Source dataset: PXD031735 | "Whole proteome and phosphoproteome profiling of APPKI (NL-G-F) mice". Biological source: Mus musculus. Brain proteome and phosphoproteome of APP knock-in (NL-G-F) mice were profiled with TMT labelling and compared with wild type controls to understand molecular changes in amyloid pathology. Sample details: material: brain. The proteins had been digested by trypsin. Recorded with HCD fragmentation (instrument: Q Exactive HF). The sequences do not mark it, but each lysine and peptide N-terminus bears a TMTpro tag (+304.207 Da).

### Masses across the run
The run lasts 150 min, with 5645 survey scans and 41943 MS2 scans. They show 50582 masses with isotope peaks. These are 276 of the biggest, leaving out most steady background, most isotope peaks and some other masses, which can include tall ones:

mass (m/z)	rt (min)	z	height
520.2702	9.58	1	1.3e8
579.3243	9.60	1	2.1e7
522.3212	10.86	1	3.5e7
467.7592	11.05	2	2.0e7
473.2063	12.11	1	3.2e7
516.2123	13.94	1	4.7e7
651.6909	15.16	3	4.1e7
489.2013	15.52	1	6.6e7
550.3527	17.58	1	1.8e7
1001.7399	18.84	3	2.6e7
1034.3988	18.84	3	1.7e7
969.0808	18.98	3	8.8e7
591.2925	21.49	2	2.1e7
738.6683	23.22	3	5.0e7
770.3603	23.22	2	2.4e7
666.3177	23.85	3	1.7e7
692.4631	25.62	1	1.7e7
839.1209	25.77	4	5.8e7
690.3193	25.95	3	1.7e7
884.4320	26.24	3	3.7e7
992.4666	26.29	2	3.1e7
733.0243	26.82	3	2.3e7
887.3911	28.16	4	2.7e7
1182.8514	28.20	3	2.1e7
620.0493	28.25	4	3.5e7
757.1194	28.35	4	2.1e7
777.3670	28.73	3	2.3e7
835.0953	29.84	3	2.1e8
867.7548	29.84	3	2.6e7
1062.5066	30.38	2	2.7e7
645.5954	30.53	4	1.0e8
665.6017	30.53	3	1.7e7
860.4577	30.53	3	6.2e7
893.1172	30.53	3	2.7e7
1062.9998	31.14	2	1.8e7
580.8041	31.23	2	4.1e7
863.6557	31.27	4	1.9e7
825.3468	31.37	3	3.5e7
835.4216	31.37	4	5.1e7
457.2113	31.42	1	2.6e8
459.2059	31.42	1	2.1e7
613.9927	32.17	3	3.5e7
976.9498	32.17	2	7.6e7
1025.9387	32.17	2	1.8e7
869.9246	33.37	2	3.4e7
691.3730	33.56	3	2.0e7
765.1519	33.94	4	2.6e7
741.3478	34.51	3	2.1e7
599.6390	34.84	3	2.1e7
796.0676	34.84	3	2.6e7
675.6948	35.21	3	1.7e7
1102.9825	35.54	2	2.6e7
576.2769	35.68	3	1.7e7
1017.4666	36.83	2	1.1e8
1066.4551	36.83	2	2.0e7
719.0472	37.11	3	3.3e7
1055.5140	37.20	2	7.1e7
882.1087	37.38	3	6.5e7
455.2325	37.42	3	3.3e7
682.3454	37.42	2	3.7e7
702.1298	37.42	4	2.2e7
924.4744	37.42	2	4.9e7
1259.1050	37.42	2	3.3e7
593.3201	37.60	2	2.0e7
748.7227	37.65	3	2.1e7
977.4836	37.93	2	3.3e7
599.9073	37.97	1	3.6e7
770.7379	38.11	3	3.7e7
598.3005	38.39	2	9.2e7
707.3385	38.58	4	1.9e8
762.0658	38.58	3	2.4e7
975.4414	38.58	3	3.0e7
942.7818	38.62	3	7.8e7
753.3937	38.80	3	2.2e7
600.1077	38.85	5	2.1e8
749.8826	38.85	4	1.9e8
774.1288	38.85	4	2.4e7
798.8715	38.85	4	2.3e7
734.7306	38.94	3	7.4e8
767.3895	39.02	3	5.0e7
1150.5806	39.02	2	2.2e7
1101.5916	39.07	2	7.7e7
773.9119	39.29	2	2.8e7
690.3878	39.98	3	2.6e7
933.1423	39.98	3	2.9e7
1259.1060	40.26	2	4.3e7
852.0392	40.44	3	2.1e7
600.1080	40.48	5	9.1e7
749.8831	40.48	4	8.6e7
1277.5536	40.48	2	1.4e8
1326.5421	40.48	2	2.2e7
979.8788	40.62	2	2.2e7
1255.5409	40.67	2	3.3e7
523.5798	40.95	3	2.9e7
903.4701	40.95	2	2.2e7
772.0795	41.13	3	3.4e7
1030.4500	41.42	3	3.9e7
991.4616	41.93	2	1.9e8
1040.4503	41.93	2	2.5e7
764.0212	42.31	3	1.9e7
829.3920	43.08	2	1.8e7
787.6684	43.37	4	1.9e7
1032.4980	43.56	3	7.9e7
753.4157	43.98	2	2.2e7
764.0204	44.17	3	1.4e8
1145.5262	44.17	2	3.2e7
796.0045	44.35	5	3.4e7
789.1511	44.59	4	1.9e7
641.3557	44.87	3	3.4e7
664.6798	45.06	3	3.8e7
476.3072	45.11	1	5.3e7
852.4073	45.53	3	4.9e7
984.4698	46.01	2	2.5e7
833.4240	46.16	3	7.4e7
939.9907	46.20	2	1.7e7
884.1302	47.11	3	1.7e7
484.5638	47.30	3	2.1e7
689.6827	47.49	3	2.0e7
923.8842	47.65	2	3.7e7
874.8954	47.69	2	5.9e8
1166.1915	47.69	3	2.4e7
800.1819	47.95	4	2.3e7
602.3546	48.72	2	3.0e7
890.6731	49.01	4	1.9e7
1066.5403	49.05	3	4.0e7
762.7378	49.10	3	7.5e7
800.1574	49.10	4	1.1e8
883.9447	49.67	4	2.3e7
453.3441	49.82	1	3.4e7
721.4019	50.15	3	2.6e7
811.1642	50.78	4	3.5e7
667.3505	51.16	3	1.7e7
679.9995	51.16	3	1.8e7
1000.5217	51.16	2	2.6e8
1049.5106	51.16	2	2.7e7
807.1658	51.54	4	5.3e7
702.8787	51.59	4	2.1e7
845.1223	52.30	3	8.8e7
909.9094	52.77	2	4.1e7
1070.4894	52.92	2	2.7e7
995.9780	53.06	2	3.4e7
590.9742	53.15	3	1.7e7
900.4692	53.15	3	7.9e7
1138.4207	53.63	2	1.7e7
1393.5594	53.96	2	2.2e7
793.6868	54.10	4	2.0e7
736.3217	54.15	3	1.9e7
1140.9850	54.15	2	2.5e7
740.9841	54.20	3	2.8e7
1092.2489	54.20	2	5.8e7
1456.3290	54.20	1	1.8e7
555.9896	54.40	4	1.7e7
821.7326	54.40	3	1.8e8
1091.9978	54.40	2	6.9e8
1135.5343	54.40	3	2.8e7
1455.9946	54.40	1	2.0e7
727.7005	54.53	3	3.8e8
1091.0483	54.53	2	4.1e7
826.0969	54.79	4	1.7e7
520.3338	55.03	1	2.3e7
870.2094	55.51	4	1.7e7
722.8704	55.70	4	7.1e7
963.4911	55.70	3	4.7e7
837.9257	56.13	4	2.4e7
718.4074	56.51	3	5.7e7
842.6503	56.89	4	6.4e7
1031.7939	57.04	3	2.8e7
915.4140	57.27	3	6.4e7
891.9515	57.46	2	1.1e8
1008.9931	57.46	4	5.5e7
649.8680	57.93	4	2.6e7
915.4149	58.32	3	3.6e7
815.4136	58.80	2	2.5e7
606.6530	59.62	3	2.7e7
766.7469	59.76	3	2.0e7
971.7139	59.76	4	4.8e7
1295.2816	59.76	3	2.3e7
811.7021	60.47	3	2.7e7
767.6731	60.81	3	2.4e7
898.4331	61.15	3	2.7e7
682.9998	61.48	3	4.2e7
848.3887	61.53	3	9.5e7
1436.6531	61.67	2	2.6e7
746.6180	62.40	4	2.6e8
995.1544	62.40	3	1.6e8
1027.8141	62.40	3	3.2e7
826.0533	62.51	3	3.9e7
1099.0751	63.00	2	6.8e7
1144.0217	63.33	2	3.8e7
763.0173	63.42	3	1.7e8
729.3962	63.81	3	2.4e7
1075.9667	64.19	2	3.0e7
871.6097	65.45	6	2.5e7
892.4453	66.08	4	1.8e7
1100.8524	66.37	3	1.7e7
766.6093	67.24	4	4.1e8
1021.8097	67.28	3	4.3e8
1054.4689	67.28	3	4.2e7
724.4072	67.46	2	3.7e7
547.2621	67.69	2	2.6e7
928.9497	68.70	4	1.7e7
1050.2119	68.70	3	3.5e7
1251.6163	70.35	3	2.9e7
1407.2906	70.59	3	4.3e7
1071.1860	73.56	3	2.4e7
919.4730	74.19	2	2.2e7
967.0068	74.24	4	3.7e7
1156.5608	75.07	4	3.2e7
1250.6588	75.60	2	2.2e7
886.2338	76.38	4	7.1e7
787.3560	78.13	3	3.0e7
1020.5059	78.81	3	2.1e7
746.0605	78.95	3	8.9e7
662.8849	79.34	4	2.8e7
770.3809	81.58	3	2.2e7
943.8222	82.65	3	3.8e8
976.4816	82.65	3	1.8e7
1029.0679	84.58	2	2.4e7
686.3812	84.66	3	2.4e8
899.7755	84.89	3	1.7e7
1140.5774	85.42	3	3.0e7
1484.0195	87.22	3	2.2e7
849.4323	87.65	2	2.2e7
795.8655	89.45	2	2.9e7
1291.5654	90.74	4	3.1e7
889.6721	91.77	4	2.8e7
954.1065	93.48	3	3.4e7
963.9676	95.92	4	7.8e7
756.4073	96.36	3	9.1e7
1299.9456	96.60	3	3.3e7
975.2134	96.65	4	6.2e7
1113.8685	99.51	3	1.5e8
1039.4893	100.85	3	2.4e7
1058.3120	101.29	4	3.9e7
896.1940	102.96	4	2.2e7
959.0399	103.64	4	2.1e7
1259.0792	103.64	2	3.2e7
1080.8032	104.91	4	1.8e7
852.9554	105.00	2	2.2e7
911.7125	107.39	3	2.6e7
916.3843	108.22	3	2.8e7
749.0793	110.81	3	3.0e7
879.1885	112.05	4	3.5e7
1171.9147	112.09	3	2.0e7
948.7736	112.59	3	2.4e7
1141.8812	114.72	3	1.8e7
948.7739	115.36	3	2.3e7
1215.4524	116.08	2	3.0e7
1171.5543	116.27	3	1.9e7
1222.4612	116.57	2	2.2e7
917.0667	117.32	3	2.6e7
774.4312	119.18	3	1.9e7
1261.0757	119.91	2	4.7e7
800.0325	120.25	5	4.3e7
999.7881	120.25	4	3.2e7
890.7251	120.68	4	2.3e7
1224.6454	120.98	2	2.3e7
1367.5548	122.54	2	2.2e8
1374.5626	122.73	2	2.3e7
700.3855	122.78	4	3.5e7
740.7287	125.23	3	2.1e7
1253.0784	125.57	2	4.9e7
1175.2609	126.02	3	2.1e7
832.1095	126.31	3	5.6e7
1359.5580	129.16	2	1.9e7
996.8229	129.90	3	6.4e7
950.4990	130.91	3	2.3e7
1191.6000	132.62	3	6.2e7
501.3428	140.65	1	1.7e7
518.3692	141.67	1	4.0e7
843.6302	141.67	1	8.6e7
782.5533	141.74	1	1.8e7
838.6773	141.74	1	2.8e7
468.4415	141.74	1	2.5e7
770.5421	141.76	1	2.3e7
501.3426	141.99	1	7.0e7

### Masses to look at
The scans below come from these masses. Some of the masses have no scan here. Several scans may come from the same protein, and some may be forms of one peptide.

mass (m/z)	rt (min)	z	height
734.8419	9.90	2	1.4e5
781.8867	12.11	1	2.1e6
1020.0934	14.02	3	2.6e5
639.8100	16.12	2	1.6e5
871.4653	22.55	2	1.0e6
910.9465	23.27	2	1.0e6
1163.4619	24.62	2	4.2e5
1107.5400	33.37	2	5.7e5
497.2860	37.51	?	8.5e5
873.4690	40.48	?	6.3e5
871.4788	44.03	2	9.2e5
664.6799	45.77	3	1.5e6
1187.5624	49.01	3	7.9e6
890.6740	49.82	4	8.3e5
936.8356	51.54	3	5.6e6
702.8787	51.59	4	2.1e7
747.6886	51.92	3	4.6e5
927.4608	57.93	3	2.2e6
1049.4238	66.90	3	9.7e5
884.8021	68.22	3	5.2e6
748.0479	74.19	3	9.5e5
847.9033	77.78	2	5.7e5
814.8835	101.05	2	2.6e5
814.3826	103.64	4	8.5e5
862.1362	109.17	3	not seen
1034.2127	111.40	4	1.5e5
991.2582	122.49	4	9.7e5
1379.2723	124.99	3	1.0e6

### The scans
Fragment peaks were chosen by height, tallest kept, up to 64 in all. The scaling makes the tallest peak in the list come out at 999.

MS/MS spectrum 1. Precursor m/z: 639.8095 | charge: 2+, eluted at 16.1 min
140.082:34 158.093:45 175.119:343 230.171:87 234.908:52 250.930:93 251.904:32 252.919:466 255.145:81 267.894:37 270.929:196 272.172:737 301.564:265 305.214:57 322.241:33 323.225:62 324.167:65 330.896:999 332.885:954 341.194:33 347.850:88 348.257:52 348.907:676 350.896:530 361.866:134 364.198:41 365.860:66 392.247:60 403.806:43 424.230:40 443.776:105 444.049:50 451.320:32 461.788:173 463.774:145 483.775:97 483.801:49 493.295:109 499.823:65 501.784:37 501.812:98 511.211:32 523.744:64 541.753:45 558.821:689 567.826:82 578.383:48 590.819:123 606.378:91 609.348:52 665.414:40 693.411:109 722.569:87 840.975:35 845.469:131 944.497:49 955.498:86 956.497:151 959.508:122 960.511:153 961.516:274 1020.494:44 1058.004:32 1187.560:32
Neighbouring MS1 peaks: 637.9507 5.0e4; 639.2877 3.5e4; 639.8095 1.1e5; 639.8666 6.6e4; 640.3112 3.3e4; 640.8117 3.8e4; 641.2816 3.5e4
Match: STLSM(ox)S(ph)PR (very high, 99%)
Protein: Protein phosphatase 1 regulatory subunit 1A (Ppp1r1a, Q9ERT9)
Peak labels:
- y1, 175.119
- y2, 272.172
- b1, 392.247
- b2, 493.295
- b3, 606.378
- b4, 693.411
- y1-NH3, 158.093
- y2-NH3, 255.145
- y3-H3PO4, 341.194
- a3, 578.383
- a4, 665.414
- parent-H3PO4²⁺, 590.819
- intact tag, 305.214

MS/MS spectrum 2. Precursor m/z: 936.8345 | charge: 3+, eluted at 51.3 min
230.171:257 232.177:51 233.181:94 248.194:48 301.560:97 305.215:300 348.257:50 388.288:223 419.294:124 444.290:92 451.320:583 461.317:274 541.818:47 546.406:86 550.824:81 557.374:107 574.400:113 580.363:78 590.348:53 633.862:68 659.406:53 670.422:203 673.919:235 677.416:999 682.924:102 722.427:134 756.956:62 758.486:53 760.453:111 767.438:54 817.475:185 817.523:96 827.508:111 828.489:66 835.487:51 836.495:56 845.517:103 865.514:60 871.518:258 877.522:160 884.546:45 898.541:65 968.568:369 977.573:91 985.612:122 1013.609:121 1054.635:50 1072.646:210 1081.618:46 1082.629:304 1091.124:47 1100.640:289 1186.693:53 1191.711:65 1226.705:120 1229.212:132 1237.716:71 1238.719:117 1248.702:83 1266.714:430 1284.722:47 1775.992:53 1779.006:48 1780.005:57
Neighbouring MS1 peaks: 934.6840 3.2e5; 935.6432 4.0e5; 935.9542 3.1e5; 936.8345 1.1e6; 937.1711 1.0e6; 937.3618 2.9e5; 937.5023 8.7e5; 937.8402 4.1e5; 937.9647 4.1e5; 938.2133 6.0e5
Match: RLPSSPASPS(ph)PKGT(ph)PEK (high, 95%)
Protein: Erythrocyte membrane protein band 4.1 like 1 (Epb41l1, E9PV14)
Peak labels:
- y1, 451.320
- y2, 580.363
- y3, 677.416
- b1, 461.317
- b2, 574.400
- b4, 758.486
- b5, 845.517
- b7, 1013.609
- b8, 1100.640
- b8²⁺, 550.824
- y3-H2O, 659.406
- y4-H3PO4, 760.453
- y5-H3PO4, 817.475
- y7-H3PO4²⁺, 673.919
- b2-NH3, 557.374
- b5-H2O, 827.508
- b5-NH3, 828.489
- b8-H2O, 1082.629
- b8-H2O²⁺, 541.818
- b9-H2O²⁺, 590.348
- b10-H3PO4, 1266.714
- b10-H3PO4²⁺, 633.862
- b12-H3PO4²⁺, 898.541
- a2, 546.406
- a5, 817.523
- a7, 985.612
- a8, 1072.646
- intact tag, 305.215

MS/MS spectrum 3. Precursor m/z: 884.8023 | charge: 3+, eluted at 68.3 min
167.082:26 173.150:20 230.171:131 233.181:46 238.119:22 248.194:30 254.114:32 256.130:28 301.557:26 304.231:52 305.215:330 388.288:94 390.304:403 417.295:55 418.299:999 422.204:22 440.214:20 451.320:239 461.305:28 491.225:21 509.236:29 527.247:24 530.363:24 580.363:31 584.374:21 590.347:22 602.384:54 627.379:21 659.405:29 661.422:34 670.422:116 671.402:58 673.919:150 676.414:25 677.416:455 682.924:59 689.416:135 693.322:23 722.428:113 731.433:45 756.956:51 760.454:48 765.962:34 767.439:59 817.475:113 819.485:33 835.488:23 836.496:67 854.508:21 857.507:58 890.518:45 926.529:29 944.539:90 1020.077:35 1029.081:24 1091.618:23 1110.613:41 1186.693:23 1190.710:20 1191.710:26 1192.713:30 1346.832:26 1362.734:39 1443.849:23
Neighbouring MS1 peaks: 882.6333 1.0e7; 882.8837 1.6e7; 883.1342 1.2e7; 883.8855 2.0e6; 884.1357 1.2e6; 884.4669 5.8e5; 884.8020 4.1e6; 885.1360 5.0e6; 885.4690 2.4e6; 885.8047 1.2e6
Compared with scan 2, the neutral mass is about 156.10 Da lighter. Recurring here: scan 2's y1, y2 and y3. Moved by the same mass: that scan's b2 to 418.299 (b1 here), b4 to 602.384 (b3 here), b5 to 689.416 (b4 here), b7 to 857.507 (b6 here), b8 to 944.539 (b7 here).
Match: LPSSPASPS(ph)PKGT(ph)PEK (moderate, 70%); else LPSSPAS(ph)PSPKGT(ph)PEK (very low, 25%)
Protein: Erythrocyte membrane protein band 4.1 like 1 (Epb41l1, E9PV14)
Peak labels, assuming the first:
- y1, 451.320
- y2, 580.363
- y3, 677.416
- b1, 418.299
- b3, 602.384
- b4, 689.416
- b6, 857.507
- b7, 944.539
- y3-H2O, 659.405
- y4-H3PO4, 760.454
- y5-H3PO4, 817.475
- y7-H3PO4, 1346.832
- y7-H3PO4²⁺, 673.919
- b3-H2O, 584.374
- b4-H2O, 671.402
- b7-H2O, 926.529
- b9-H3PO4, 1110.613
- a1, 390.304
- a4, 661.422
- int. SPA-H2O, 238.119
- int. SPA, 256.130
- int. PSSPA, 440.214
- int. PSSPAS, 527.247
- int. PK, 530.363
- intact tag, 305.215

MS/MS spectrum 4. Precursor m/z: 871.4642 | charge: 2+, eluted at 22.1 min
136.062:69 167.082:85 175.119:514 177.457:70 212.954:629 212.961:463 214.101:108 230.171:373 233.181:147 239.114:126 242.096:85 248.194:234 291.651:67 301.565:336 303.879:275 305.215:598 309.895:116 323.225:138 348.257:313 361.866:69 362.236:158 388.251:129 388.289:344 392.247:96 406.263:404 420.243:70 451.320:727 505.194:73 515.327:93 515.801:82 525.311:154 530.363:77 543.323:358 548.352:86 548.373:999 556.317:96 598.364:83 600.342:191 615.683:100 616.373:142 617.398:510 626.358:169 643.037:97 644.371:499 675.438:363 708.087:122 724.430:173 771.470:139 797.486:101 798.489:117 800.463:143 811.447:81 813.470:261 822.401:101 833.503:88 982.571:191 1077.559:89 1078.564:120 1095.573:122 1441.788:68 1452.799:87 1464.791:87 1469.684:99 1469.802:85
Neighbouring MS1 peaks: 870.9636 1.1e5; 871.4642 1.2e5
Match: THTPSPTS(ph)PK selected as M+1 (moderate, 70%); else THTPS(ph)PTSPK selected as M+1 (very low, 15%)
Protein: Adenylyl cyclase-associated protein 2 (Cap2, Q9CYT6)
Peak labels, assuming the first:
- y1, 451.320
- y2, 548.373
- b1, 406.263
- b2, 543.323
- b3, 644.371
- y2-H2O, 530.363
- y3-H3PO4, 617.398
- b2-H2O, 525.311
- b3-H2O, 626.358
- b8-H3PO4, 1095.573
- a2, 515.327
- a3, 616.373
- intact tag, 305.215

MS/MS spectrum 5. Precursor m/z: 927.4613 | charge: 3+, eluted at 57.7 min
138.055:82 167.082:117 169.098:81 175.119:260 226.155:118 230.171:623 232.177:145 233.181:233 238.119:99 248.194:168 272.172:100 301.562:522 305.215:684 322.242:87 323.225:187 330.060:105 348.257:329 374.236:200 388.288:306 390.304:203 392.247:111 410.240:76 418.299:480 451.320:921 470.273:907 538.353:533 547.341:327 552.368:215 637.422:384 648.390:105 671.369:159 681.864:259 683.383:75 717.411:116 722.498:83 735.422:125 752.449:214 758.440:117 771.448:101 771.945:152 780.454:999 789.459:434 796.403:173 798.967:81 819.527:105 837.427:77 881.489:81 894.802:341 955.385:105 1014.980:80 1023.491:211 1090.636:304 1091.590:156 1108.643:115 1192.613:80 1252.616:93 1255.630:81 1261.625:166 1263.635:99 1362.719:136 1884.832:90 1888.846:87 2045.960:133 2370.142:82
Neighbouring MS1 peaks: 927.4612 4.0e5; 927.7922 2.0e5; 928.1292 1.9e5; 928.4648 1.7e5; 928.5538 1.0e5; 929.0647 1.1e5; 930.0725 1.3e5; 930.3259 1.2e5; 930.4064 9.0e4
Match: LETSLQDRDQGGS(ph)QEDVSK (very high, 99%)
Protein: Erythrocyte membrane protein band 4.1 like 1 (Epb41l1, E9PV14)
Peak labels:
- y1, 451.320
- y2, 538.353
- y3, 637.422
- y4, 752.449
- y5, 881.489
- y15, 2045.960
- b1, 418.299
- b2, 547.341
- b3, 648.390
- b4, 735.422
- b7, 1091.590
- b9, 1362.719
- b9²⁺, 681.864
- y9-H3PO4, 1192.613
- y12-H3PO4²⁺, 796.403
- b4-H2O, 717.411
- b13-H3PO4²⁺, 837.427
- a1, 390.304
- parent-H3PO4³⁺, 894.802
- intact tag, 305.215

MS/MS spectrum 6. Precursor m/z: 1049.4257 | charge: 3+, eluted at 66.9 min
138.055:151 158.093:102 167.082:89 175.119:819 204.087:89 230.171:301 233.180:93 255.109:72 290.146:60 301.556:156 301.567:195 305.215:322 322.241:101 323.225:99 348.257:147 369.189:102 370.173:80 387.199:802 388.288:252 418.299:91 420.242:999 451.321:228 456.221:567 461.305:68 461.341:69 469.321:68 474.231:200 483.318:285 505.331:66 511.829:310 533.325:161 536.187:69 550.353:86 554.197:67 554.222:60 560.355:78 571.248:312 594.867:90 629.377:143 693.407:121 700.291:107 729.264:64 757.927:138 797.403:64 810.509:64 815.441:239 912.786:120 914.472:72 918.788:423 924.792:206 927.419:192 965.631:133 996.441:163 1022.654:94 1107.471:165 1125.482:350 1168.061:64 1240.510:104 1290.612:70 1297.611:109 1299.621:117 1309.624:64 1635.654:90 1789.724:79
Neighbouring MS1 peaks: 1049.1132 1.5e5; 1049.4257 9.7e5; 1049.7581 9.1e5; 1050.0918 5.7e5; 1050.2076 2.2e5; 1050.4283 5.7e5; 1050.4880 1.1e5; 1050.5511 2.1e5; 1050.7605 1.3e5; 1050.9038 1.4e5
Match: DLKGPS(ph)S(ph)QEDES(ph)GGLEDS(ph)PDR (very high, 98%)
Protein: Erythrocyte membrane protein band 4.1 like 1 (Epb41l1, E9PV14)
Peak labels:
- y1, 175.119
- y2, 290.146
- y3, 387.199
- y4, 554.197
- b1, 420.242
- b2, 533.325
- b3, 965.631
- b3²⁺, 483.318
- b4, 1022.654
- b4²⁺, 511.829
- b5²⁺, 560.355
- y1-NH3, 158.093
- y3-H2O, 369.189
- y3-NH3, 370.173
- y4-H3PO4, 456.221
- y4-H2O, 536.187
- y5-H3PO4, 571.248
- y6-H3PO4, 700.291
- y9-H3PO4, 927.419
- b6-H3PO4²⁺, 594.867
- a2, 505.331
- intact tag, 305.215

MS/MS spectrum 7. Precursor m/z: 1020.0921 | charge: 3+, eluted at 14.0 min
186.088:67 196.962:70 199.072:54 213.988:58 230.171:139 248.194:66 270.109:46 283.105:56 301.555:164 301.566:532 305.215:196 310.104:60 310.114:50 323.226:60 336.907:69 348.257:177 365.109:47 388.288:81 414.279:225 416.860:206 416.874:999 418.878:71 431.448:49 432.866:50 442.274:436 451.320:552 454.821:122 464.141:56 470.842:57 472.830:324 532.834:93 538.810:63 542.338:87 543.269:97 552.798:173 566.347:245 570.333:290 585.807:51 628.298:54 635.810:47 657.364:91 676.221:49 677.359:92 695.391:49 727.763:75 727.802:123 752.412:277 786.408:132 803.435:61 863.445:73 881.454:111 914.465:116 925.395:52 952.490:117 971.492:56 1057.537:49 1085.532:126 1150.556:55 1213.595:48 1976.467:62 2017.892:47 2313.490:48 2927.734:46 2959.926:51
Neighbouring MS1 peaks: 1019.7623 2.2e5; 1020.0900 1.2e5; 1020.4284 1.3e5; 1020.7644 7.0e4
Match: HQSEQGNQGQES(ph)DS(ph)EAEGEDK selected as M+1 (high, 95%)
Protein: SPARC-like protein 1 (Sparcl1, P70663)
Peak labels:
- y1, 451.320
- y2, 566.347
- y3, 695.391
- y4, 752.412
- y5, 881.454
- y6, 952.490
- b1, 442.274
- b2, 570.333
- b3, 657.364
- b4, 786.408
- b5, 914.465
- b6, 971.492
- b7, 1085.532
- b7²⁺, 543.269
- b8, 1213.595
- b9²⁺, 635.810
- y5-H2O, 863.445
- y8-H3PO4, 1150.556
- a1, 414.279
- a2, 542.338
- a7, 1057.537
- intact tag, 305.215

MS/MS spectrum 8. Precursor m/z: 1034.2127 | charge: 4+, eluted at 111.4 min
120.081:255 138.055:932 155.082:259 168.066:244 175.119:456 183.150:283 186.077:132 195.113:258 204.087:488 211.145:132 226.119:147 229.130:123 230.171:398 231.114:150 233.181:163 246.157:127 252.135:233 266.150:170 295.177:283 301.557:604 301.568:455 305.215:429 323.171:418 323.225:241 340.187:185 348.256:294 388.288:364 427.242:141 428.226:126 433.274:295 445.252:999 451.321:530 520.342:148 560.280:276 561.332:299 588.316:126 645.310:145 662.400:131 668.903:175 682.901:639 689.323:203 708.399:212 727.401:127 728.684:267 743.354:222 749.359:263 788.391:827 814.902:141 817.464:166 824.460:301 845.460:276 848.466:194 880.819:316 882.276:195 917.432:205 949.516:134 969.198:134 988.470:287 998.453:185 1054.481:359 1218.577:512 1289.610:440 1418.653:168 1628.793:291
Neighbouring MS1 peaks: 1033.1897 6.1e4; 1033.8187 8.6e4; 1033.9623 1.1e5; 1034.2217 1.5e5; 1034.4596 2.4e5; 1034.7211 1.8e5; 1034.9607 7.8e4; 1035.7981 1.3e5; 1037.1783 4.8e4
Match: QQFHSKPADS(ph)DS(ph)DDDPLEAFM(ox)AEVEDQAAR (high, 90%)
Protein: ATP-dependent RNA helicase DDX42 (Ddx42, Q810A7)
Peak labels:
- y1, 175.119
- y2, 246.157
- y4, 445.252
- y5, 560.280
- y6, 689.323
- y7, 788.391
- y8, 917.432
- y9, 988.470
- b1, 433.274
- b2, 561.332
- b3, 708.399
- b4, 845.460
- b6²⁺, 682.901
- b9²⁺, 824.460
- y2-NH3, 229.130
- y4-H2O, 427.242
- y4-NH3, 428.226
- y11-CH4SO, 1218.577
- y12-CH4SO, 1289.610
- y13-CH4SO, 1418.653
- y15-CH4SO, 1628.793
- a4, 817.464
- int. PLE, 340.187
- imm F, 120.081
- intact tag, 305.215

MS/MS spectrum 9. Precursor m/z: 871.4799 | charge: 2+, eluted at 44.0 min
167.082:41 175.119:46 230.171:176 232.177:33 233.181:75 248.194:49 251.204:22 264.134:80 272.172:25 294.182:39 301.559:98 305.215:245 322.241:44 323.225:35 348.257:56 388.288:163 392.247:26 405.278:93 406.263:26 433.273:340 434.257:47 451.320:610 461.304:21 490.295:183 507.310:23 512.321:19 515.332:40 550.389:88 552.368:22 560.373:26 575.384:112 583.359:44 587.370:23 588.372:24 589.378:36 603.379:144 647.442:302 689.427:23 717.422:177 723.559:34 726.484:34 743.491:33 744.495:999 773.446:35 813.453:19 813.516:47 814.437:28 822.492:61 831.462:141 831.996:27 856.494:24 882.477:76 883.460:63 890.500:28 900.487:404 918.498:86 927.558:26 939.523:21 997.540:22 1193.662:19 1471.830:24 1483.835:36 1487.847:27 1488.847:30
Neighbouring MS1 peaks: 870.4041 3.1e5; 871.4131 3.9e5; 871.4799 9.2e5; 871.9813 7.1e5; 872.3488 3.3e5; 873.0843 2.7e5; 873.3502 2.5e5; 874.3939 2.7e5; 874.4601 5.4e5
Match: QGLNNS(ph)PPVK (very high, 99%)
Protein: Tuberin (Tsc2, Q61037)
Peak labels:
- y1, 451.320
- y2, 550.389
- y3, 647.442
- y4, 744.495
- b1, 433.273
- b2, 490.295
- b3, 603.379
- b4, 717.422
- b5, 831.462
- y4-H2O, 726.484
- y5-H3PO4, 813.516
- y6-H3PO4, 927.558
- b5-H2O, 813.453
- b5-NH3, 814.437
- b6-H3PO4, 900.487
- b7-H3PO4, 997.540
- b9-H3PO4, 1193.662
- a1, 405.278
- a3, 575.384
- a4, 689.427
- parent-H3PO4²⁺, 822.492
- int. PPV, 294.182
- intact tag, 305.215

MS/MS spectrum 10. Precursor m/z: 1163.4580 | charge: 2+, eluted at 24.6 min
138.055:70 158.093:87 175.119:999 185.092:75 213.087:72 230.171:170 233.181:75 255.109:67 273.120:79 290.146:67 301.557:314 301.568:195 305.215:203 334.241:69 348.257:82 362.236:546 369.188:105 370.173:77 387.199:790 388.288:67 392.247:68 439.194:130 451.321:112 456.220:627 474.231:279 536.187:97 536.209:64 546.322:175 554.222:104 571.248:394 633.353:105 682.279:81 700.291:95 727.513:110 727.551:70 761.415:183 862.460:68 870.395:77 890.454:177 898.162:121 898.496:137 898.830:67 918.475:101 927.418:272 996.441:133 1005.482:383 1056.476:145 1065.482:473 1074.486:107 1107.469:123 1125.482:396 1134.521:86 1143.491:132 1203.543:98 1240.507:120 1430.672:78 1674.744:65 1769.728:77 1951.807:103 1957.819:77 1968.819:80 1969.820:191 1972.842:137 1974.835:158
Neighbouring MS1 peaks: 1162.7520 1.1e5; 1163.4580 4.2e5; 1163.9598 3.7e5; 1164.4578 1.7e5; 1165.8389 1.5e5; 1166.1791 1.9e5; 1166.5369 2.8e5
Relative to scan 6, the neutral mass is about 820.35 Da lighter. Shared peaks include scan 6's y1, y2 and y3.
Match: GPSSQEDES(ph)GGLEDS(ph)PDR (very high, 99%)
Protein: Erythrocyte membrane protein band 4.1 like 1 (Epb41l1, E9PV14)
Peak labels:
- y1, 175.119
- y2, 290.146
- y3, 387.199
- b1, 362.236
- b3, 546.322
- b4, 633.353
- b5, 761.415
- b6, 890.454
- b7, 1005.482
- b8, 1134.521
- y1-NH3, 158.093
- y2-NH3, 273.120
- y3-H2O, 369.188
- y3-NH3, 370.173
- y4-H3PO4, 456.220
- y4-H2O, 536.187
- y5-H3PO4, 571.248
- y6-H3PO4, 700.291
- y8-H3PO4, 870.395
- y9-H3PO4, 927.418
- b9-H3PO4, 1203.543
- b12-H3PO4, 1430.672
- b14-H3PO4, 1674.744
- a1, 334.241
- a6, 862.460
- int. PS, 185.092
- int. PD, 213.087
- intact tag, 305.215

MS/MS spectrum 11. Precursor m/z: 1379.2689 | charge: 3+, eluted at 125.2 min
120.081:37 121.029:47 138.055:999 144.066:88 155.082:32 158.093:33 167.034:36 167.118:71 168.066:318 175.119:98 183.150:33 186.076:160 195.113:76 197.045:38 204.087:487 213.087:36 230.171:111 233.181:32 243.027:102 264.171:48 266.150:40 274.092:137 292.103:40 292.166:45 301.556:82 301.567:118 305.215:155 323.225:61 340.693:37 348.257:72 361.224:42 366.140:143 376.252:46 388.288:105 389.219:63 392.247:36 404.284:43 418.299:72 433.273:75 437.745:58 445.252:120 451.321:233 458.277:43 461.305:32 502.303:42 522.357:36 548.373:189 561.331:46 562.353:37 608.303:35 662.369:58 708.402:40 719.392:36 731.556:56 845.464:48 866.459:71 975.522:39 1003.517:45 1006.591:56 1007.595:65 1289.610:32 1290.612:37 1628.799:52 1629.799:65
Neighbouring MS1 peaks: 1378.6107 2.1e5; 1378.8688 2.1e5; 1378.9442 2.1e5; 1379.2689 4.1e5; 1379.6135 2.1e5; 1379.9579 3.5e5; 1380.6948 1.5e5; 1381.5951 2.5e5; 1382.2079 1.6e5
Match: QQFHSKPADS(ph)DS(ph)DDDPLEAFM(ox)AEVEDQAAR selected as M+2 (very low, 20%); else QQFHS(ph)KPADS(ph)DSDDDPLEAFM(ox)AEVEDQAAR selected as M+2 (very low, 20%); else QQFHS(ph)KPADSDS(ph)DDDPLEAFM(ox)AEVEDQAAR selected as M+2 (very low, 15%)
Protein: ATP-dependent RNA helicase DDX42 (Ddx42, Q810A7), if the peptide is right
Peak labels, assuming the first:
- y1, 175.119
- y4, 445.252
- b1, 433.273
- b2, 561.331
- b3, 708.402
- b4, 845.464
- y1-NH3, 158.093
- y12-CH4SO, 1289.610
- y15-CH4SO, 1628.799
- imm F, 120.081
- intact tag, 305.215
- y12-CH4SO M+1, 1290.612
- y15-CH4SO M+1, 1629.799

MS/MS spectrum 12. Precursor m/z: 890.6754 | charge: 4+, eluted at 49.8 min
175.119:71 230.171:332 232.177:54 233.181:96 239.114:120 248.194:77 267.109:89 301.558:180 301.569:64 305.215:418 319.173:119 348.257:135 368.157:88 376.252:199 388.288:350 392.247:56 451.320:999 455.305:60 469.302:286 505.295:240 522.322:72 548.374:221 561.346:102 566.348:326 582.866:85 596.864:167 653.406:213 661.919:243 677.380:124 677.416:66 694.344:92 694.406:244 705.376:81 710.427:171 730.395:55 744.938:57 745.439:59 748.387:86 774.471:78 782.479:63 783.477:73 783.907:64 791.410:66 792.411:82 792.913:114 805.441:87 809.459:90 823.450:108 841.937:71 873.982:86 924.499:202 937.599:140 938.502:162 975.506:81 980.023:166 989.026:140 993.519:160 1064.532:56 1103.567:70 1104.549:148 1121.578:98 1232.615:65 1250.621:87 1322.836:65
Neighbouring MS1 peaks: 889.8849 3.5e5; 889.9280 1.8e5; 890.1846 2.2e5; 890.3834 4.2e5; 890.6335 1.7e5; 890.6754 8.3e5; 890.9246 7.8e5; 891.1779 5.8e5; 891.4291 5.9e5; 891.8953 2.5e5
Match: AEKPSALNS(ph)EEETHEQS(ph)TEQDK (high, 95%); else AEKPSALNS(ph)EEETHEQST(ph)EQDK (very low, 5%)
Protein: SPARC-like protein 1 (Sparcl1, P70663)
Peak labels, assuming the first:
- y1, 451.320
- y2, 566.348
- y3, 694.406
- y4, 823.450
- y5, 924.499
- b1, 376.252
- b2, 505.295
- b3, 937.599
- b3²⁺, 469.302
- b5²⁺, 561.346
- b6²⁺, 596.864
- b7²⁺, 653.406
- b8²⁺, 710.427
- y3-NH3, 677.380
- y4-H2O, 805.441
- y6-H3PO4, 993.519
- y7-H3PO4, 1121.578
- y8-H3PO4, 1250.621
- y9-H3PO4²⁺, 694.344
- b9-H3PO4²⁺, 744.938
- b10-H3PO4²⁺, 809.459
- b11-H3PO4²⁺, 873.982
- b12-H3PO4²⁺, 938.502
- b13-H3PO4²⁺, 989.026
- a1, 348.257
- int. TH, 239.114
- int. HE, 267.109
- int. ETH, 368.157
- intact tag, 305.215
- b9-H3PO4²⁺ M+1, 745.439

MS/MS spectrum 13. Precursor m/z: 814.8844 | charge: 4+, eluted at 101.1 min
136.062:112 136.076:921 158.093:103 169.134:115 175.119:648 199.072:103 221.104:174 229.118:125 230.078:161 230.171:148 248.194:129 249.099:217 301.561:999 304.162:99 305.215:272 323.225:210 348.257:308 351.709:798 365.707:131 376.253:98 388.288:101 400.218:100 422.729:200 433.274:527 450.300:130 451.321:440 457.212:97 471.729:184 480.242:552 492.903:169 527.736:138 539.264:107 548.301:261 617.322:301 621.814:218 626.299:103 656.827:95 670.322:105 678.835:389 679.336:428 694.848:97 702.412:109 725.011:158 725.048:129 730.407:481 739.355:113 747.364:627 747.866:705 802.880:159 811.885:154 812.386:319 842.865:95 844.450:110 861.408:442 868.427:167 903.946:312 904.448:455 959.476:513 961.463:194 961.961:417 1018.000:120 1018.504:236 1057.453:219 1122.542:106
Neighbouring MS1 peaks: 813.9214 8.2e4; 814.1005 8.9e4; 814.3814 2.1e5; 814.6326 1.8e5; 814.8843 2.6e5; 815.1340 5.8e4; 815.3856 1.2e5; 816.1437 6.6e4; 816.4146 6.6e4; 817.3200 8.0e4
Match: QDS(ph)LNDYLDAIEHNGPARPGAASSSER selected as M+2 (very high, 99%)
Protein: E3 ubiquitin-protein ligase HECW2 (Hecw2, Q6I6G8)
Peak labels:
- y1, 175.119
- y2, 304.162
- y9, 861.408
- y13²⁺, 621.814
- y14²⁺, 678.835
- y15²⁺, 747.364
- y16²⁺, 811.885
- y17²⁺, 868.427
- y18²⁺, 903.946
- y19²⁺, 961.463
- y20²⁺, 1018.000
- b1, 433.274
- b2, 548.301
- b6, 1057.453
- y1-NH3, 158.093
- y14-NH3²⁺, 670.322
- y16-H2O²⁺, 802.880
- b3-H3PO4, 617.322
- b4-H3PO4, 730.407
- b5-H3PO4, 844.450
- b6-H3PO4, 959.476
- b7-H3PO4, 1122.542
- int. LD, 229.118
- int. ND, 230.078
- imm Y, 136.076
- intact tag, 305.215
- y14²⁺ M+1, 679.336
- y15²⁺ M+1, 747.866
- y16²⁺ M+1, 812.386
- y18²⁺ M+1, 904.448
- y19²⁺ M+1, 961.961
- y20²⁺ M+1, 1018.504

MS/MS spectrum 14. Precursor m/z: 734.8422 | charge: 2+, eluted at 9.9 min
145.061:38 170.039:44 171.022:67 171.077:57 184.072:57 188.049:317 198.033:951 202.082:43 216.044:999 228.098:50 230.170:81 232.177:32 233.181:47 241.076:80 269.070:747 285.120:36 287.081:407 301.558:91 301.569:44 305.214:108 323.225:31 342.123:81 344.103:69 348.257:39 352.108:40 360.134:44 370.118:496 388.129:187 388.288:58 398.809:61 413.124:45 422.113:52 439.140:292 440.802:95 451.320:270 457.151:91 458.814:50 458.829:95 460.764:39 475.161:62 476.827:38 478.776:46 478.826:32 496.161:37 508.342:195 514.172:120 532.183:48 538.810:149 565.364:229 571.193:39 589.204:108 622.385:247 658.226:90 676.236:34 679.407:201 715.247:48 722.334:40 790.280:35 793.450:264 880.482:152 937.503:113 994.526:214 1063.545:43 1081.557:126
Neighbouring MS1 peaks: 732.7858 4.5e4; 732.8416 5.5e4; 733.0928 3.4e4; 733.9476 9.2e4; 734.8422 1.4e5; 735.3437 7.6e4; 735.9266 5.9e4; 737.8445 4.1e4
Match: no reliable match

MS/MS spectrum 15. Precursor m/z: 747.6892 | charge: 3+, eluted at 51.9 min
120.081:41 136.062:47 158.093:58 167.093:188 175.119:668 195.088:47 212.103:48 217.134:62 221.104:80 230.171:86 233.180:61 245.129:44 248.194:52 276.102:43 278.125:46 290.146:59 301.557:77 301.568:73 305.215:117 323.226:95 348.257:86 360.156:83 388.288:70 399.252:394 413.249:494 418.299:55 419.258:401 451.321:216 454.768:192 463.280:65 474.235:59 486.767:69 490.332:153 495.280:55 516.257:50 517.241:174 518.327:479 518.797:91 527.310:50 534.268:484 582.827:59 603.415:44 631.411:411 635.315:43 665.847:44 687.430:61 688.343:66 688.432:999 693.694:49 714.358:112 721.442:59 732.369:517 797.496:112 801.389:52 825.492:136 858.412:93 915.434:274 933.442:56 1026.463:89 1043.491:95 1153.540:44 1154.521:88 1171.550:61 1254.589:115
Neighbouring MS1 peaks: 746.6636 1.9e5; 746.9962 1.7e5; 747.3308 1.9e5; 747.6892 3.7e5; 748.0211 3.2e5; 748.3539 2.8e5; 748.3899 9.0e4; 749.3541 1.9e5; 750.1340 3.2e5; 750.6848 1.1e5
Match: NVLGHM(ox)QQGGS(ph)PTPFDR (very high, 99%)
Protein: ATP-dependent 6-phosphofructokinase, muscle type (Pfkm, P47857)
Peak labels:
- y1, 175.119
- y2, 290.146
- y4, 534.268
- y5, 635.315
- y6, 732.369
- b1, 419.258
- b2, 518.327
- b3, 631.411
- b4, 688.432
- b5, 825.492
- b5²⁺, 413.249
- b6²⁺, 486.767
- y1-NH3, 158.093
- y4-H2O, 516.257
- y4-NH3, 517.241
- y6-H2O, 714.358
- y7-H3PO4, 801.389
- y8-H3PO4, 858.412
- y9-H3PO4, 915.434
- y10-H3PO4, 1043.491
- y11-H3PO4, 1171.550
- a2, 490.332
- a3, 603.415
- a5, 797.496
- int. GH-CO, 167.093
- int. GH, 195.088
- int. PF-CO, 217.134
- int. PF, 245.129
- int. M(ox)Q, 276.102
- int. PFD, 360.156
- imm F, 120.081
- intact tag, 305.215

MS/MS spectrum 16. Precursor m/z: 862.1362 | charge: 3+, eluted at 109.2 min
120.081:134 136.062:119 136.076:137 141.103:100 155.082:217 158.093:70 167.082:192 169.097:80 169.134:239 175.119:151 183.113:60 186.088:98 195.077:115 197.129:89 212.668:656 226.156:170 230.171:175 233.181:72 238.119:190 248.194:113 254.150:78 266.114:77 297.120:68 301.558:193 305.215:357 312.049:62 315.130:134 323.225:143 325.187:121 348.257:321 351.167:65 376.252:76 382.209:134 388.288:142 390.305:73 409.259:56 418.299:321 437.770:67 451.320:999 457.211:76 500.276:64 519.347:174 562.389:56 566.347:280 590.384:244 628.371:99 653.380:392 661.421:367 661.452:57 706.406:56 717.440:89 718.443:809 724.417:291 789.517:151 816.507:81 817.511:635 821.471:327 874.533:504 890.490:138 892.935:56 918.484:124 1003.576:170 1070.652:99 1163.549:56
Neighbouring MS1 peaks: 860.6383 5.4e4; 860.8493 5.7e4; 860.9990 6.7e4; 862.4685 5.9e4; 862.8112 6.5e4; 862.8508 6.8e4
Match: LTAAGVGPVQGEVLS(ph)PASDK (very high, 99%)
Protein: Erythrocyte membrane protein band 4.1 like 1 (Epb41l1, E9PV14)
Peak labels:
- y1, 451.320
- y2, 566.347
- y3, 653.380
- y4, 724.417
- y5, 821.471
- b1, 418.299
- b2, 519.347
- b3, 590.384
- b4, 661.421
- b5, 718.443
- b6, 817.511
- b7, 874.533
- b9, 1070.652
- y4-H2O, 706.406
- y6-H3PO4, 890.490
- y7-H3PO4, 1003.576
- a1, 390.305
- a3, 562.389
- a6, 789.517
- int. PA-CO, 141.103
- int. GP, 155.082
- int. QG-CO, 158.093
- int. PA, 169.097
- int. PV-CO, 169.134
- int. QG, 186.088
- int. PV, 197.129
- int. VGP, 254.150
- int. QGE-H2O, 297.120
- int. QGE, 315.130
- int. PVQ, 325.187
- int. GPVQ, 382.209
- intact tag, 305.215

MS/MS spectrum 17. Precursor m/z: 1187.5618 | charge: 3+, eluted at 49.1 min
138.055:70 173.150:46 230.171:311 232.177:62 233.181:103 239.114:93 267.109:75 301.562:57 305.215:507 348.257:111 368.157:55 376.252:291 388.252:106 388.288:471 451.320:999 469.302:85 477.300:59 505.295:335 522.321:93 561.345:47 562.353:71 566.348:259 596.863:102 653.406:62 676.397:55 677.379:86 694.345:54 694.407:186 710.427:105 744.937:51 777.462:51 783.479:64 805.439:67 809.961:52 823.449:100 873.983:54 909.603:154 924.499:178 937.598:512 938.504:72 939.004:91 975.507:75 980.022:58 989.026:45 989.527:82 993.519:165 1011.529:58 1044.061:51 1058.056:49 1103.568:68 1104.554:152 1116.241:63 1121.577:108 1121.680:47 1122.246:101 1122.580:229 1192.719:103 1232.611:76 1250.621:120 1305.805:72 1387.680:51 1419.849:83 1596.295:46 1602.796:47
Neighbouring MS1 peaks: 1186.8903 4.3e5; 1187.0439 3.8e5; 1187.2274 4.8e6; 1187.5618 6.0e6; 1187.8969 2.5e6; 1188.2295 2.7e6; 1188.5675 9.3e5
Match: AEKPSALNS(ph)EEETHEQS(ph)TEQDK selected as M+1 (high, 95%)
Protein: SPARC-like protein 1 (Sparcl1, P70663)
Peak labels:
- y1, 451.320
- y2, 566.348
- y3, 694.407
- y4, 823.449
- y5, 924.499
- b1, 376.252
- b2, 505.295
- b3, 937.598
- b3²⁺, 469.302
- b5, 1121.680
- b5²⁺, 561.345
- b6, 1192.719
- b6²⁺, 596.863
- b7, 1305.805
- b7²⁺, 653.406
- b8, 1419.849
- b8²⁺, 710.427
- y3-H2O, 676.397
- y3-NH3, 677.379
- y4-H2O, 805.439
- y6-H3PO4, 993.519
- y7-H3PO4, 1121.577
- y8-H3PO4, 1250.621
- y9-H3PO4, 1387.680
- y9-H3PO4²⁺, 694.345
- b9-H3PO4²⁺, 744.937
- b11-H3PO4²⁺, 873.983
- b12-H3PO4²⁺, 938.504
- b13-H3PO4²⁺, 989.026
- a1, 348.257
- a2, 477.300
- a3, 909.603
- int. TH, 239.114
- int. HE, 267.109
- int. ETH, 368.157
- int. EK, 562.353
- intact tag, 305.215
- b12-H3PO4²⁺ M+1, 939.004
- b13-H3PO4²⁺ M+1, 989.527
- y7-H3PO4 M+1, 1122.580

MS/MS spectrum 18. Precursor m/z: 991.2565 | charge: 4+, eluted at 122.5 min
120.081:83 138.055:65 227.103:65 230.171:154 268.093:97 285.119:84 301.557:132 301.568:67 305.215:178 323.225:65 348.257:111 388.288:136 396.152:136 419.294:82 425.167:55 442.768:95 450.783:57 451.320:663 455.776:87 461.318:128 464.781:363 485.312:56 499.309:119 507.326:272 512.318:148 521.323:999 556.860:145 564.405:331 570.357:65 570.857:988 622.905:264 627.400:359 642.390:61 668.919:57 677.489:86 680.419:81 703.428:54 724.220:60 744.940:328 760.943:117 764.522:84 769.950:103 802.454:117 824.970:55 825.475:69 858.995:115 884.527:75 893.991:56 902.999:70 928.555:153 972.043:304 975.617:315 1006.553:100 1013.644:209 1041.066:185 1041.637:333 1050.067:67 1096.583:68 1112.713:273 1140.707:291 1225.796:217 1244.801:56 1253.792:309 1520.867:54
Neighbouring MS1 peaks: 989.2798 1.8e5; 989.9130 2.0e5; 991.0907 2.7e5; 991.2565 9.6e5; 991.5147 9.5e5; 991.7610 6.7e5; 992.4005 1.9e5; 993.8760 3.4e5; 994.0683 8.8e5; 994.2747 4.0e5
Match: RPTPATLVLT(ph)SDQSS(ph)PEIDEDRIPNSLLK selected as M+1 (moderate, 65%); else RPTPATLVLTS(ph)DQSS(ph)PEIDEDRIPNSLLK selected as M+1 (very low, 20%)
Protein: Protein phosphatase 1 regulatory subunit 1A (Ppp1r1a, Q9ERT9)
Peak labels, assuming the first:
- y1, 451.320
- y2, 564.405
- y3, 677.489
- y4, 764.522
- y6, 975.617
- y8, 1244.801
- y8²⁺, 622.905
- y9²⁺, 680.419
- y10²⁺, 744.940
- y11²⁺, 802.454
- y12²⁺, 858.995
- y14²⁺, 972.043
- b1, 461.318
- b6, 928.555
- b6²⁺, 464.781
- b7, 1041.637
- b7²⁺, 521.323
- b8, 1140.707
- b8²⁺, 570.857
- b9, 1253.792
- b9²⁺, 627.400
- y15-H3PO4²⁺, 1006.553
- y16-H3PO4²⁺, 1050.067
- b3-NH3, 642.390
- b6-H2O²⁺, 455.776
- b7-H2O²⁺, 512.318
- b10-H3PO4²⁺, 668.919
- b12-H3PO4²⁺, 769.950
- a7, 1013.644
- a8, 1112.713
- a9, 1225.796
- int. PE, 227.103
- intact tag, 305.215

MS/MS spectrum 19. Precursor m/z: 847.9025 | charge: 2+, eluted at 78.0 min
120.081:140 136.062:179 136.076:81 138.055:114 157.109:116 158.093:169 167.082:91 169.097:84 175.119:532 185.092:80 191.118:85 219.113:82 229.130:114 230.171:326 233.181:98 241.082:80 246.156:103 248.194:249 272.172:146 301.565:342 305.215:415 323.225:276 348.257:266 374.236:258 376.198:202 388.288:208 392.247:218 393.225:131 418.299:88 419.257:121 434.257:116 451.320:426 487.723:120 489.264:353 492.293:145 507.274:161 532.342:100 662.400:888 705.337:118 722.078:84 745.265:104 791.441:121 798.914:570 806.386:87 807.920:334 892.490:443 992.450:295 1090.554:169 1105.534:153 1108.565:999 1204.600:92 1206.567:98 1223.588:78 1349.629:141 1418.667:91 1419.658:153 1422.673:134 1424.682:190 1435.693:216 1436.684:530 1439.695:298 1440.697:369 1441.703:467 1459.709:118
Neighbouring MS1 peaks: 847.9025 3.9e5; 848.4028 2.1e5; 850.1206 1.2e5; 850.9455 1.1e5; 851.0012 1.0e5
Match: S(ph)DSETEGLVFAR (high, 85%); else SDS(ph)ETEGLVFAR (very low, 10%)
Protein: Erythrocyte membrane protein band 4.1 like 1 (Epb41l1, E9PV14)
Peak labels, assuming the first:
- y1, 175.119
- y2, 246.156
- y3, 393.225
- y4, 492.293
- y6, 662.400
- y7, 791.441
- y8, 892.490
- y10, 1108.565
- y11, 1223.588
- y1-H2O, 157.109
- y1-NH3, 158.093
- y2-NH3, 229.130
- y3-NH3, 376.198
- y10-H2O, 1090.554
- y11-NH3, 1206.567
- b2-H3PO4, 489.264
- b4-H3PO4, 705.337
- b5-H3PO4, 806.386
- b7-H3PO4, 992.450
- b8-H3PO4, 1105.534
- b9-H3PO4, 1204.600
- parent-H3PO4²⁺, 798.914
- int. FA-CO, 191.118
- int. FA, 219.113
- imm F, 120.081
- intact tag, 305.215

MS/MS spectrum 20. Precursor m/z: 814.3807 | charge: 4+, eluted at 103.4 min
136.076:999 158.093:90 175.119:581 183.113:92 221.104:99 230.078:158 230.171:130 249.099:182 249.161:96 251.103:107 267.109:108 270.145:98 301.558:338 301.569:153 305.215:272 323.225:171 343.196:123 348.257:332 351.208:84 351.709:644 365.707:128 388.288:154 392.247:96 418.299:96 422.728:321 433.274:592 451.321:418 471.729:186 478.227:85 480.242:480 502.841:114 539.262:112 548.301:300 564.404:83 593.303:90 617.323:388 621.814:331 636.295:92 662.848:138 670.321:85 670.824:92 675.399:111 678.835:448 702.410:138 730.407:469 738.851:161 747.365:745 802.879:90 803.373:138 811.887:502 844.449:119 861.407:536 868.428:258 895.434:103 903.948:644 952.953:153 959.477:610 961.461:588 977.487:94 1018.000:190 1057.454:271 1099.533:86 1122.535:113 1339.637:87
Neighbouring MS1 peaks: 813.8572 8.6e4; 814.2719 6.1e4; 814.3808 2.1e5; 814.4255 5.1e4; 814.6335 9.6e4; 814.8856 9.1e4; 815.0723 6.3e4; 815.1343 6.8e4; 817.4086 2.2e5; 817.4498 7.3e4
Match: QDS(ph)LNDYLDAIEHNGPARPGAASSSER (very high, 99%)
Protein: E3 ubiquitin-protein ligase HECW2 (Hecw2, Q6I6G8)
Peak labels:
- y1, 175.119
- y4, 478.227
- y6, 636.295
- y9, 861.407
- y12²⁺, 593.303
- y13²⁺, 621.814
- y14²⁺, 678.835
- y15²⁺, 747.365
- y16²⁺, 811.887
- y17²⁺, 868.428
- y18²⁺, 903.948
- y19²⁺, 961.461
- y20²⁺, 1018.000
- y21²⁺, 1099.533
- b1, 433.274
- b2, 548.301
- b6, 1057.454
- y1-NH3, 158.093
- y14-NH3, 1339.637
- y14-NH3²⁺, 670.321
- y15-NH3²⁺, 738.851
- y16-H2O²⁺, 802.879
- y16-NH3²⁺, 803.373
- y18-NH3²⁺, 895.434
- y19-NH3²⁺, 952.953
- b3-H3PO4, 617.323
- b4-H3PO4, 730.407
- b5-H3PO4, 844.449
- b6-H3PO4, 959.477
- b7-H3PO4, 1122.535
- int. ND, 230.078
- int. EH-H2O, 249.099
- int. EH, 267.109
- imm Y, 136.076
- intact tag, 305.215
- y14-NH3²⁺ M+1, 670.824

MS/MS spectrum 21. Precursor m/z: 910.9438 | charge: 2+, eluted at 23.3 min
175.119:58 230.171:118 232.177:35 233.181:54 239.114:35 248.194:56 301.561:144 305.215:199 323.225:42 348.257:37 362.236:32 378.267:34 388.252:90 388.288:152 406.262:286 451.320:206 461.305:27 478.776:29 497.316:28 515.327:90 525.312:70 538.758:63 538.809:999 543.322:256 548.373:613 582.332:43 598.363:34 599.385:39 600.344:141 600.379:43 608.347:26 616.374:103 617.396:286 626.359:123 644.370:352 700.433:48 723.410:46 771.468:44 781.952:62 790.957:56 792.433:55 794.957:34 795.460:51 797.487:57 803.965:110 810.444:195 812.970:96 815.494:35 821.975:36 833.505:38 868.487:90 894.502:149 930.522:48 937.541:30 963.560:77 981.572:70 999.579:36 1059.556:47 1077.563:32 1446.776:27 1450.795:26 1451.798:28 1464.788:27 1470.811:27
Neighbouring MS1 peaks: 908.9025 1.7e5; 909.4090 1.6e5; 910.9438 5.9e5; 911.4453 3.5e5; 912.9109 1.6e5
Match: THTPS(ph)PTS(ph)PK (moderate, 70%); else THT(ph)PSPTS(ph)PK (very low, 30%)
Protein: Adenylyl cyclase-associated protein 2 (Cap2, Q9CYT6)
Peak labels, assuming the first:
- y1, 451.320
- y2, 548.373
- b1, 406.262
- b2, 543.322
- b3, 644.370
- y3-H3PO4, 617.396
- y5-H3PO4, 815.494
- b2-H2O, 525.312
- b3-H2O, 626.359
- b4-H2O, 723.410
- b5-H3PO4, 810.444
- a1, 378.267
- a2, 515.327
- a3, 616.374
- int. HT, 239.114
- intact tag, 305.215

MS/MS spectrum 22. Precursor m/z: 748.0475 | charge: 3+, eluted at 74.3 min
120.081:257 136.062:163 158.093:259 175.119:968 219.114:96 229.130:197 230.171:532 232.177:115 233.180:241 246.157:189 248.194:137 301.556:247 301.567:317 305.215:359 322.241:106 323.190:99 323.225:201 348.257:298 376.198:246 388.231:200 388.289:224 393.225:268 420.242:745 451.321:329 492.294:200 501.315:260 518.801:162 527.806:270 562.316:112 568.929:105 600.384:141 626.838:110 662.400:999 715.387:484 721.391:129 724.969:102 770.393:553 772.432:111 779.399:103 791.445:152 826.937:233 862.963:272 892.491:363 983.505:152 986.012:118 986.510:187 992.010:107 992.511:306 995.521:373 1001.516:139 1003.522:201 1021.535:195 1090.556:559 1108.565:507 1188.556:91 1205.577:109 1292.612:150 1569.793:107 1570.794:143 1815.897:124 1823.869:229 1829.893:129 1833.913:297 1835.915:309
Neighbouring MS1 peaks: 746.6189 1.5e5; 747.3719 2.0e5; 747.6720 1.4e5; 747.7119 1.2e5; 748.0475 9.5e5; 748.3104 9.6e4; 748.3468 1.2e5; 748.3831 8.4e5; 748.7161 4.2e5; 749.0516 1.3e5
Relative to scan 19, the neutral mass is about 547.33 Da heavier. The peaks in common include scan 19's y1, y2, y3, y4, y6, y7 and y8.
Match: DKSDS(ph)ETEGLVFAR (moderate, 70%); else DKS(ph)DSETEGLVFAR (very low, 30%)
Protein: Erythrocyte membrane protein band 4.1 like 1 (Epb41l1, E9PV14)
Peak labels, assuming the first:
- y1, 175.119
- y2, 246.157
- y3, 393.225
- y4, 492.294
- y6, 662.400
- y7, 791.445
- y8, 892.491
- y9, 1021.535
- b1, 420.242
- b4²⁺, 527.806
- y1-NH3, 158.093
- y2-NH3, 229.130
- y3-NH3, 376.198
- y6-NH3²⁺, 323.190
- y9-H2O, 1003.522
- y10-H3PO4, 1090.556
- y11-H3PO4, 1205.577
- y12-H3PO4, 1292.612
- y13-H3PO4²⁺, 862.963
- b4-H2O²⁺, 518.801
- b5-H3PO4²⁺, 562.316
- b6-H3PO4²⁺, 626.838
- b9-H3PO4²⁺, 770.393
- b10-H3PO4²⁺, 826.937
- parent-H3PO4³⁺, 715.387
- int. FA, 219.114
- imm F, 120.081
- intact tag, 305.215

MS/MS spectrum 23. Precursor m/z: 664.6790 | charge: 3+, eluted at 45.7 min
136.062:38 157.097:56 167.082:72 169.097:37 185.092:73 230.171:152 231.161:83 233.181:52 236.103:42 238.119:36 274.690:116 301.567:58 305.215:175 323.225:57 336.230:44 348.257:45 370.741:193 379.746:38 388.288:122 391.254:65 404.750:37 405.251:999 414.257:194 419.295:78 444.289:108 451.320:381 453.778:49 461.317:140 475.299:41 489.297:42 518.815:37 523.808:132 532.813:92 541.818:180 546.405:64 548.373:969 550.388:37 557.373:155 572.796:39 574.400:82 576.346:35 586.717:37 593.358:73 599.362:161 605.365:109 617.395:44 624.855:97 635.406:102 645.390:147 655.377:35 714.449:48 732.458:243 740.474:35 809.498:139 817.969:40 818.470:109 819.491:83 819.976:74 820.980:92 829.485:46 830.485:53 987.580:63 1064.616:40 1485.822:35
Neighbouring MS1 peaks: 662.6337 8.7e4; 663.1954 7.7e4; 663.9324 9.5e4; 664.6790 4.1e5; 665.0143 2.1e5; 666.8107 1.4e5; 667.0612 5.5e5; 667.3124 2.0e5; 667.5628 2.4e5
Relative to scan 2, the neutral mass is about 816.47 Da lighter. Shared peaks include that scan's b1, b2 and y1.
Match: RLPS(ph)S(ph)PASPSPK (moderate, 75%); else RLPSS(ph)PAS(ph)PSPK (very low, 10%); else RLPS(ph)SPAS(ph)PSPK (very low, 10%)
Protein: Erythrocyte membrane protein band 4.1 like 1 (Epb41l1, E9PV14)
Peak labels, assuming the first:
- y1, 451.320
- y2, 548.373
- y2²⁺, 274.690
- y3, 635.406
- y4, 732.458
- y5, 819.491
- y7, 987.580
- b1, 461.317
- b1²⁺, 231.161
- b2, 574.400
- b3²⁺, 336.230
- y3-H2O, 617.395
- y4-H2O, 714.449
- b2-NH3, 557.373
- b4-H3PO4, 740.474
- b4-H3PO4²⁺, 370.741
- a2, 546.405
- intact tag, 305.215

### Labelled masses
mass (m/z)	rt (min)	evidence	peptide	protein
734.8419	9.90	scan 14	unlabelled	-
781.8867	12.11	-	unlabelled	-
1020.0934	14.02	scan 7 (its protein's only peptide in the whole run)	HQSEQGNQGQES(ph)DS(ph)EAEGEDK selected as M+1	Sparcl1 (rests on one peptide)
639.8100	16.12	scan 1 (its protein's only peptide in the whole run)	STLSM(ox)S(ph)PR	Ppp1r1a (rests on one peptide)
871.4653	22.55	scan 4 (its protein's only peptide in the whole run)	THTPSPTS(ph)PK selected as M+1 (site uncertain)	Cap2 (rests on one peptide)
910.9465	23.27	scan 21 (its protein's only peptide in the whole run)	THTPS(ph)PTS(ph)PK (site uncertain)	Cap2 (rests on one peptide)
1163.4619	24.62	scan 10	GPSSQEDES(ph)GGLEDS(ph)PDR	Epb41l1
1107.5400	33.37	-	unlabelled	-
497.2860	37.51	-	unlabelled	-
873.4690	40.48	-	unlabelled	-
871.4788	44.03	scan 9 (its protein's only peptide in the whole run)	QGLNNS(ph)PPVK	Tsc2 (rests on one peptide)
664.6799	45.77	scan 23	RLPS(ph)S(ph)PASPSPK (site uncertain)	Epb41l1
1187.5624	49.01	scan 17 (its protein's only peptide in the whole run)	AEKPSALNS(ph)EEETHEQS(ph)TEQDK selected as M+1	Sparcl1 (rests on one peptide)
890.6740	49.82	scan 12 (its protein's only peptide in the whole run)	AEKPSALNS(ph)EEETHEQS(ph)TEQDK (site uncertain)	Sparcl1 (rests on one peptide)
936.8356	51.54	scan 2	RLPSSPASPS(ph)PKGT(ph)PEK	Epb41l1
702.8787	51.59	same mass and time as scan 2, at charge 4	RLPSSPASPS(ph)PKGT(ph)PEK	Epb41l1
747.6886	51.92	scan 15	NVLGHM(ox)QQGGS(ph)PTPFDR	Pfkm
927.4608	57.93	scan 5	LETSLQDRDQGGS(ph)QEDVSK	Epb41l1
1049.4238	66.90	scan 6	DLKGPS(ph)S(ph)QEDES(ph)GGLEDS(ph)PDR	Epb41l1
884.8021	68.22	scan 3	LPSSPASPS(ph)PKGT(ph)PEK (site uncertain)	Epb41l1
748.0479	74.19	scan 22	DKSDS(ph)ETEGLVFAR (site uncertain)	Epb41l1
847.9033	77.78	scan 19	S(ph)DSETEGLVFAR (site uncertain)	Epb41l1
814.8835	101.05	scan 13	QDS(ph)LNDYLDAIEHNGPARPGAASSSER selected as M+2	Hecw2
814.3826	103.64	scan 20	QDS(ph)LNDYLDAIEHNGPARPGAASSSER	Hecw2
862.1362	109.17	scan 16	LTAAGVGPVQGEVLS(ph)PASDK	Epb41l1
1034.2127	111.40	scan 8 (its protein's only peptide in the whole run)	QQFHSKPADS(ph)DS(ph)DDDPLEAFM(ox)AEVEDQAAR	Ddx42 (rests on one peptide)
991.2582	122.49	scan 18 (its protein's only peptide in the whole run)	RPTPATLVLT(ph)SDQSS(ph)PEIDEDRIPNSLLK selected as M+1 (site uncertain)	Ppp1r1a (rests on one peptide)
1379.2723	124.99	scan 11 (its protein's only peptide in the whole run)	QQFHSKPADS(ph)DS(ph)DDDPLEAFM(ox)AEVEDQAAR selected as M+2 (only a guess)	Ddx42, if the peptide is right (rests on one peptide)

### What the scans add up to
- Scans 1 and 18: 2 peptides of Protein phosphatase 1 regulatory subunit 1A (Ppp1r1a, Q9ERT9). These scans cover residues 33-69 of its 171 residues.
- Scans 2, 3, 5, 6, 10, 16, 19, 22 and 23: 9 peptides of Erythrocyte membrane protein band 4.1 like 1 (Epb41l1, E9PV14). These scans cover residues 536-552, 699-718, 1065-1083 and 1323-1357 of its 1556 residues.
- Scans 7, 12 and 17: 2 peptides of SPARC-like protein 1 (Sparcl1, P70663). These scans cover residues 62-83 and 259-279 of its 650 residues.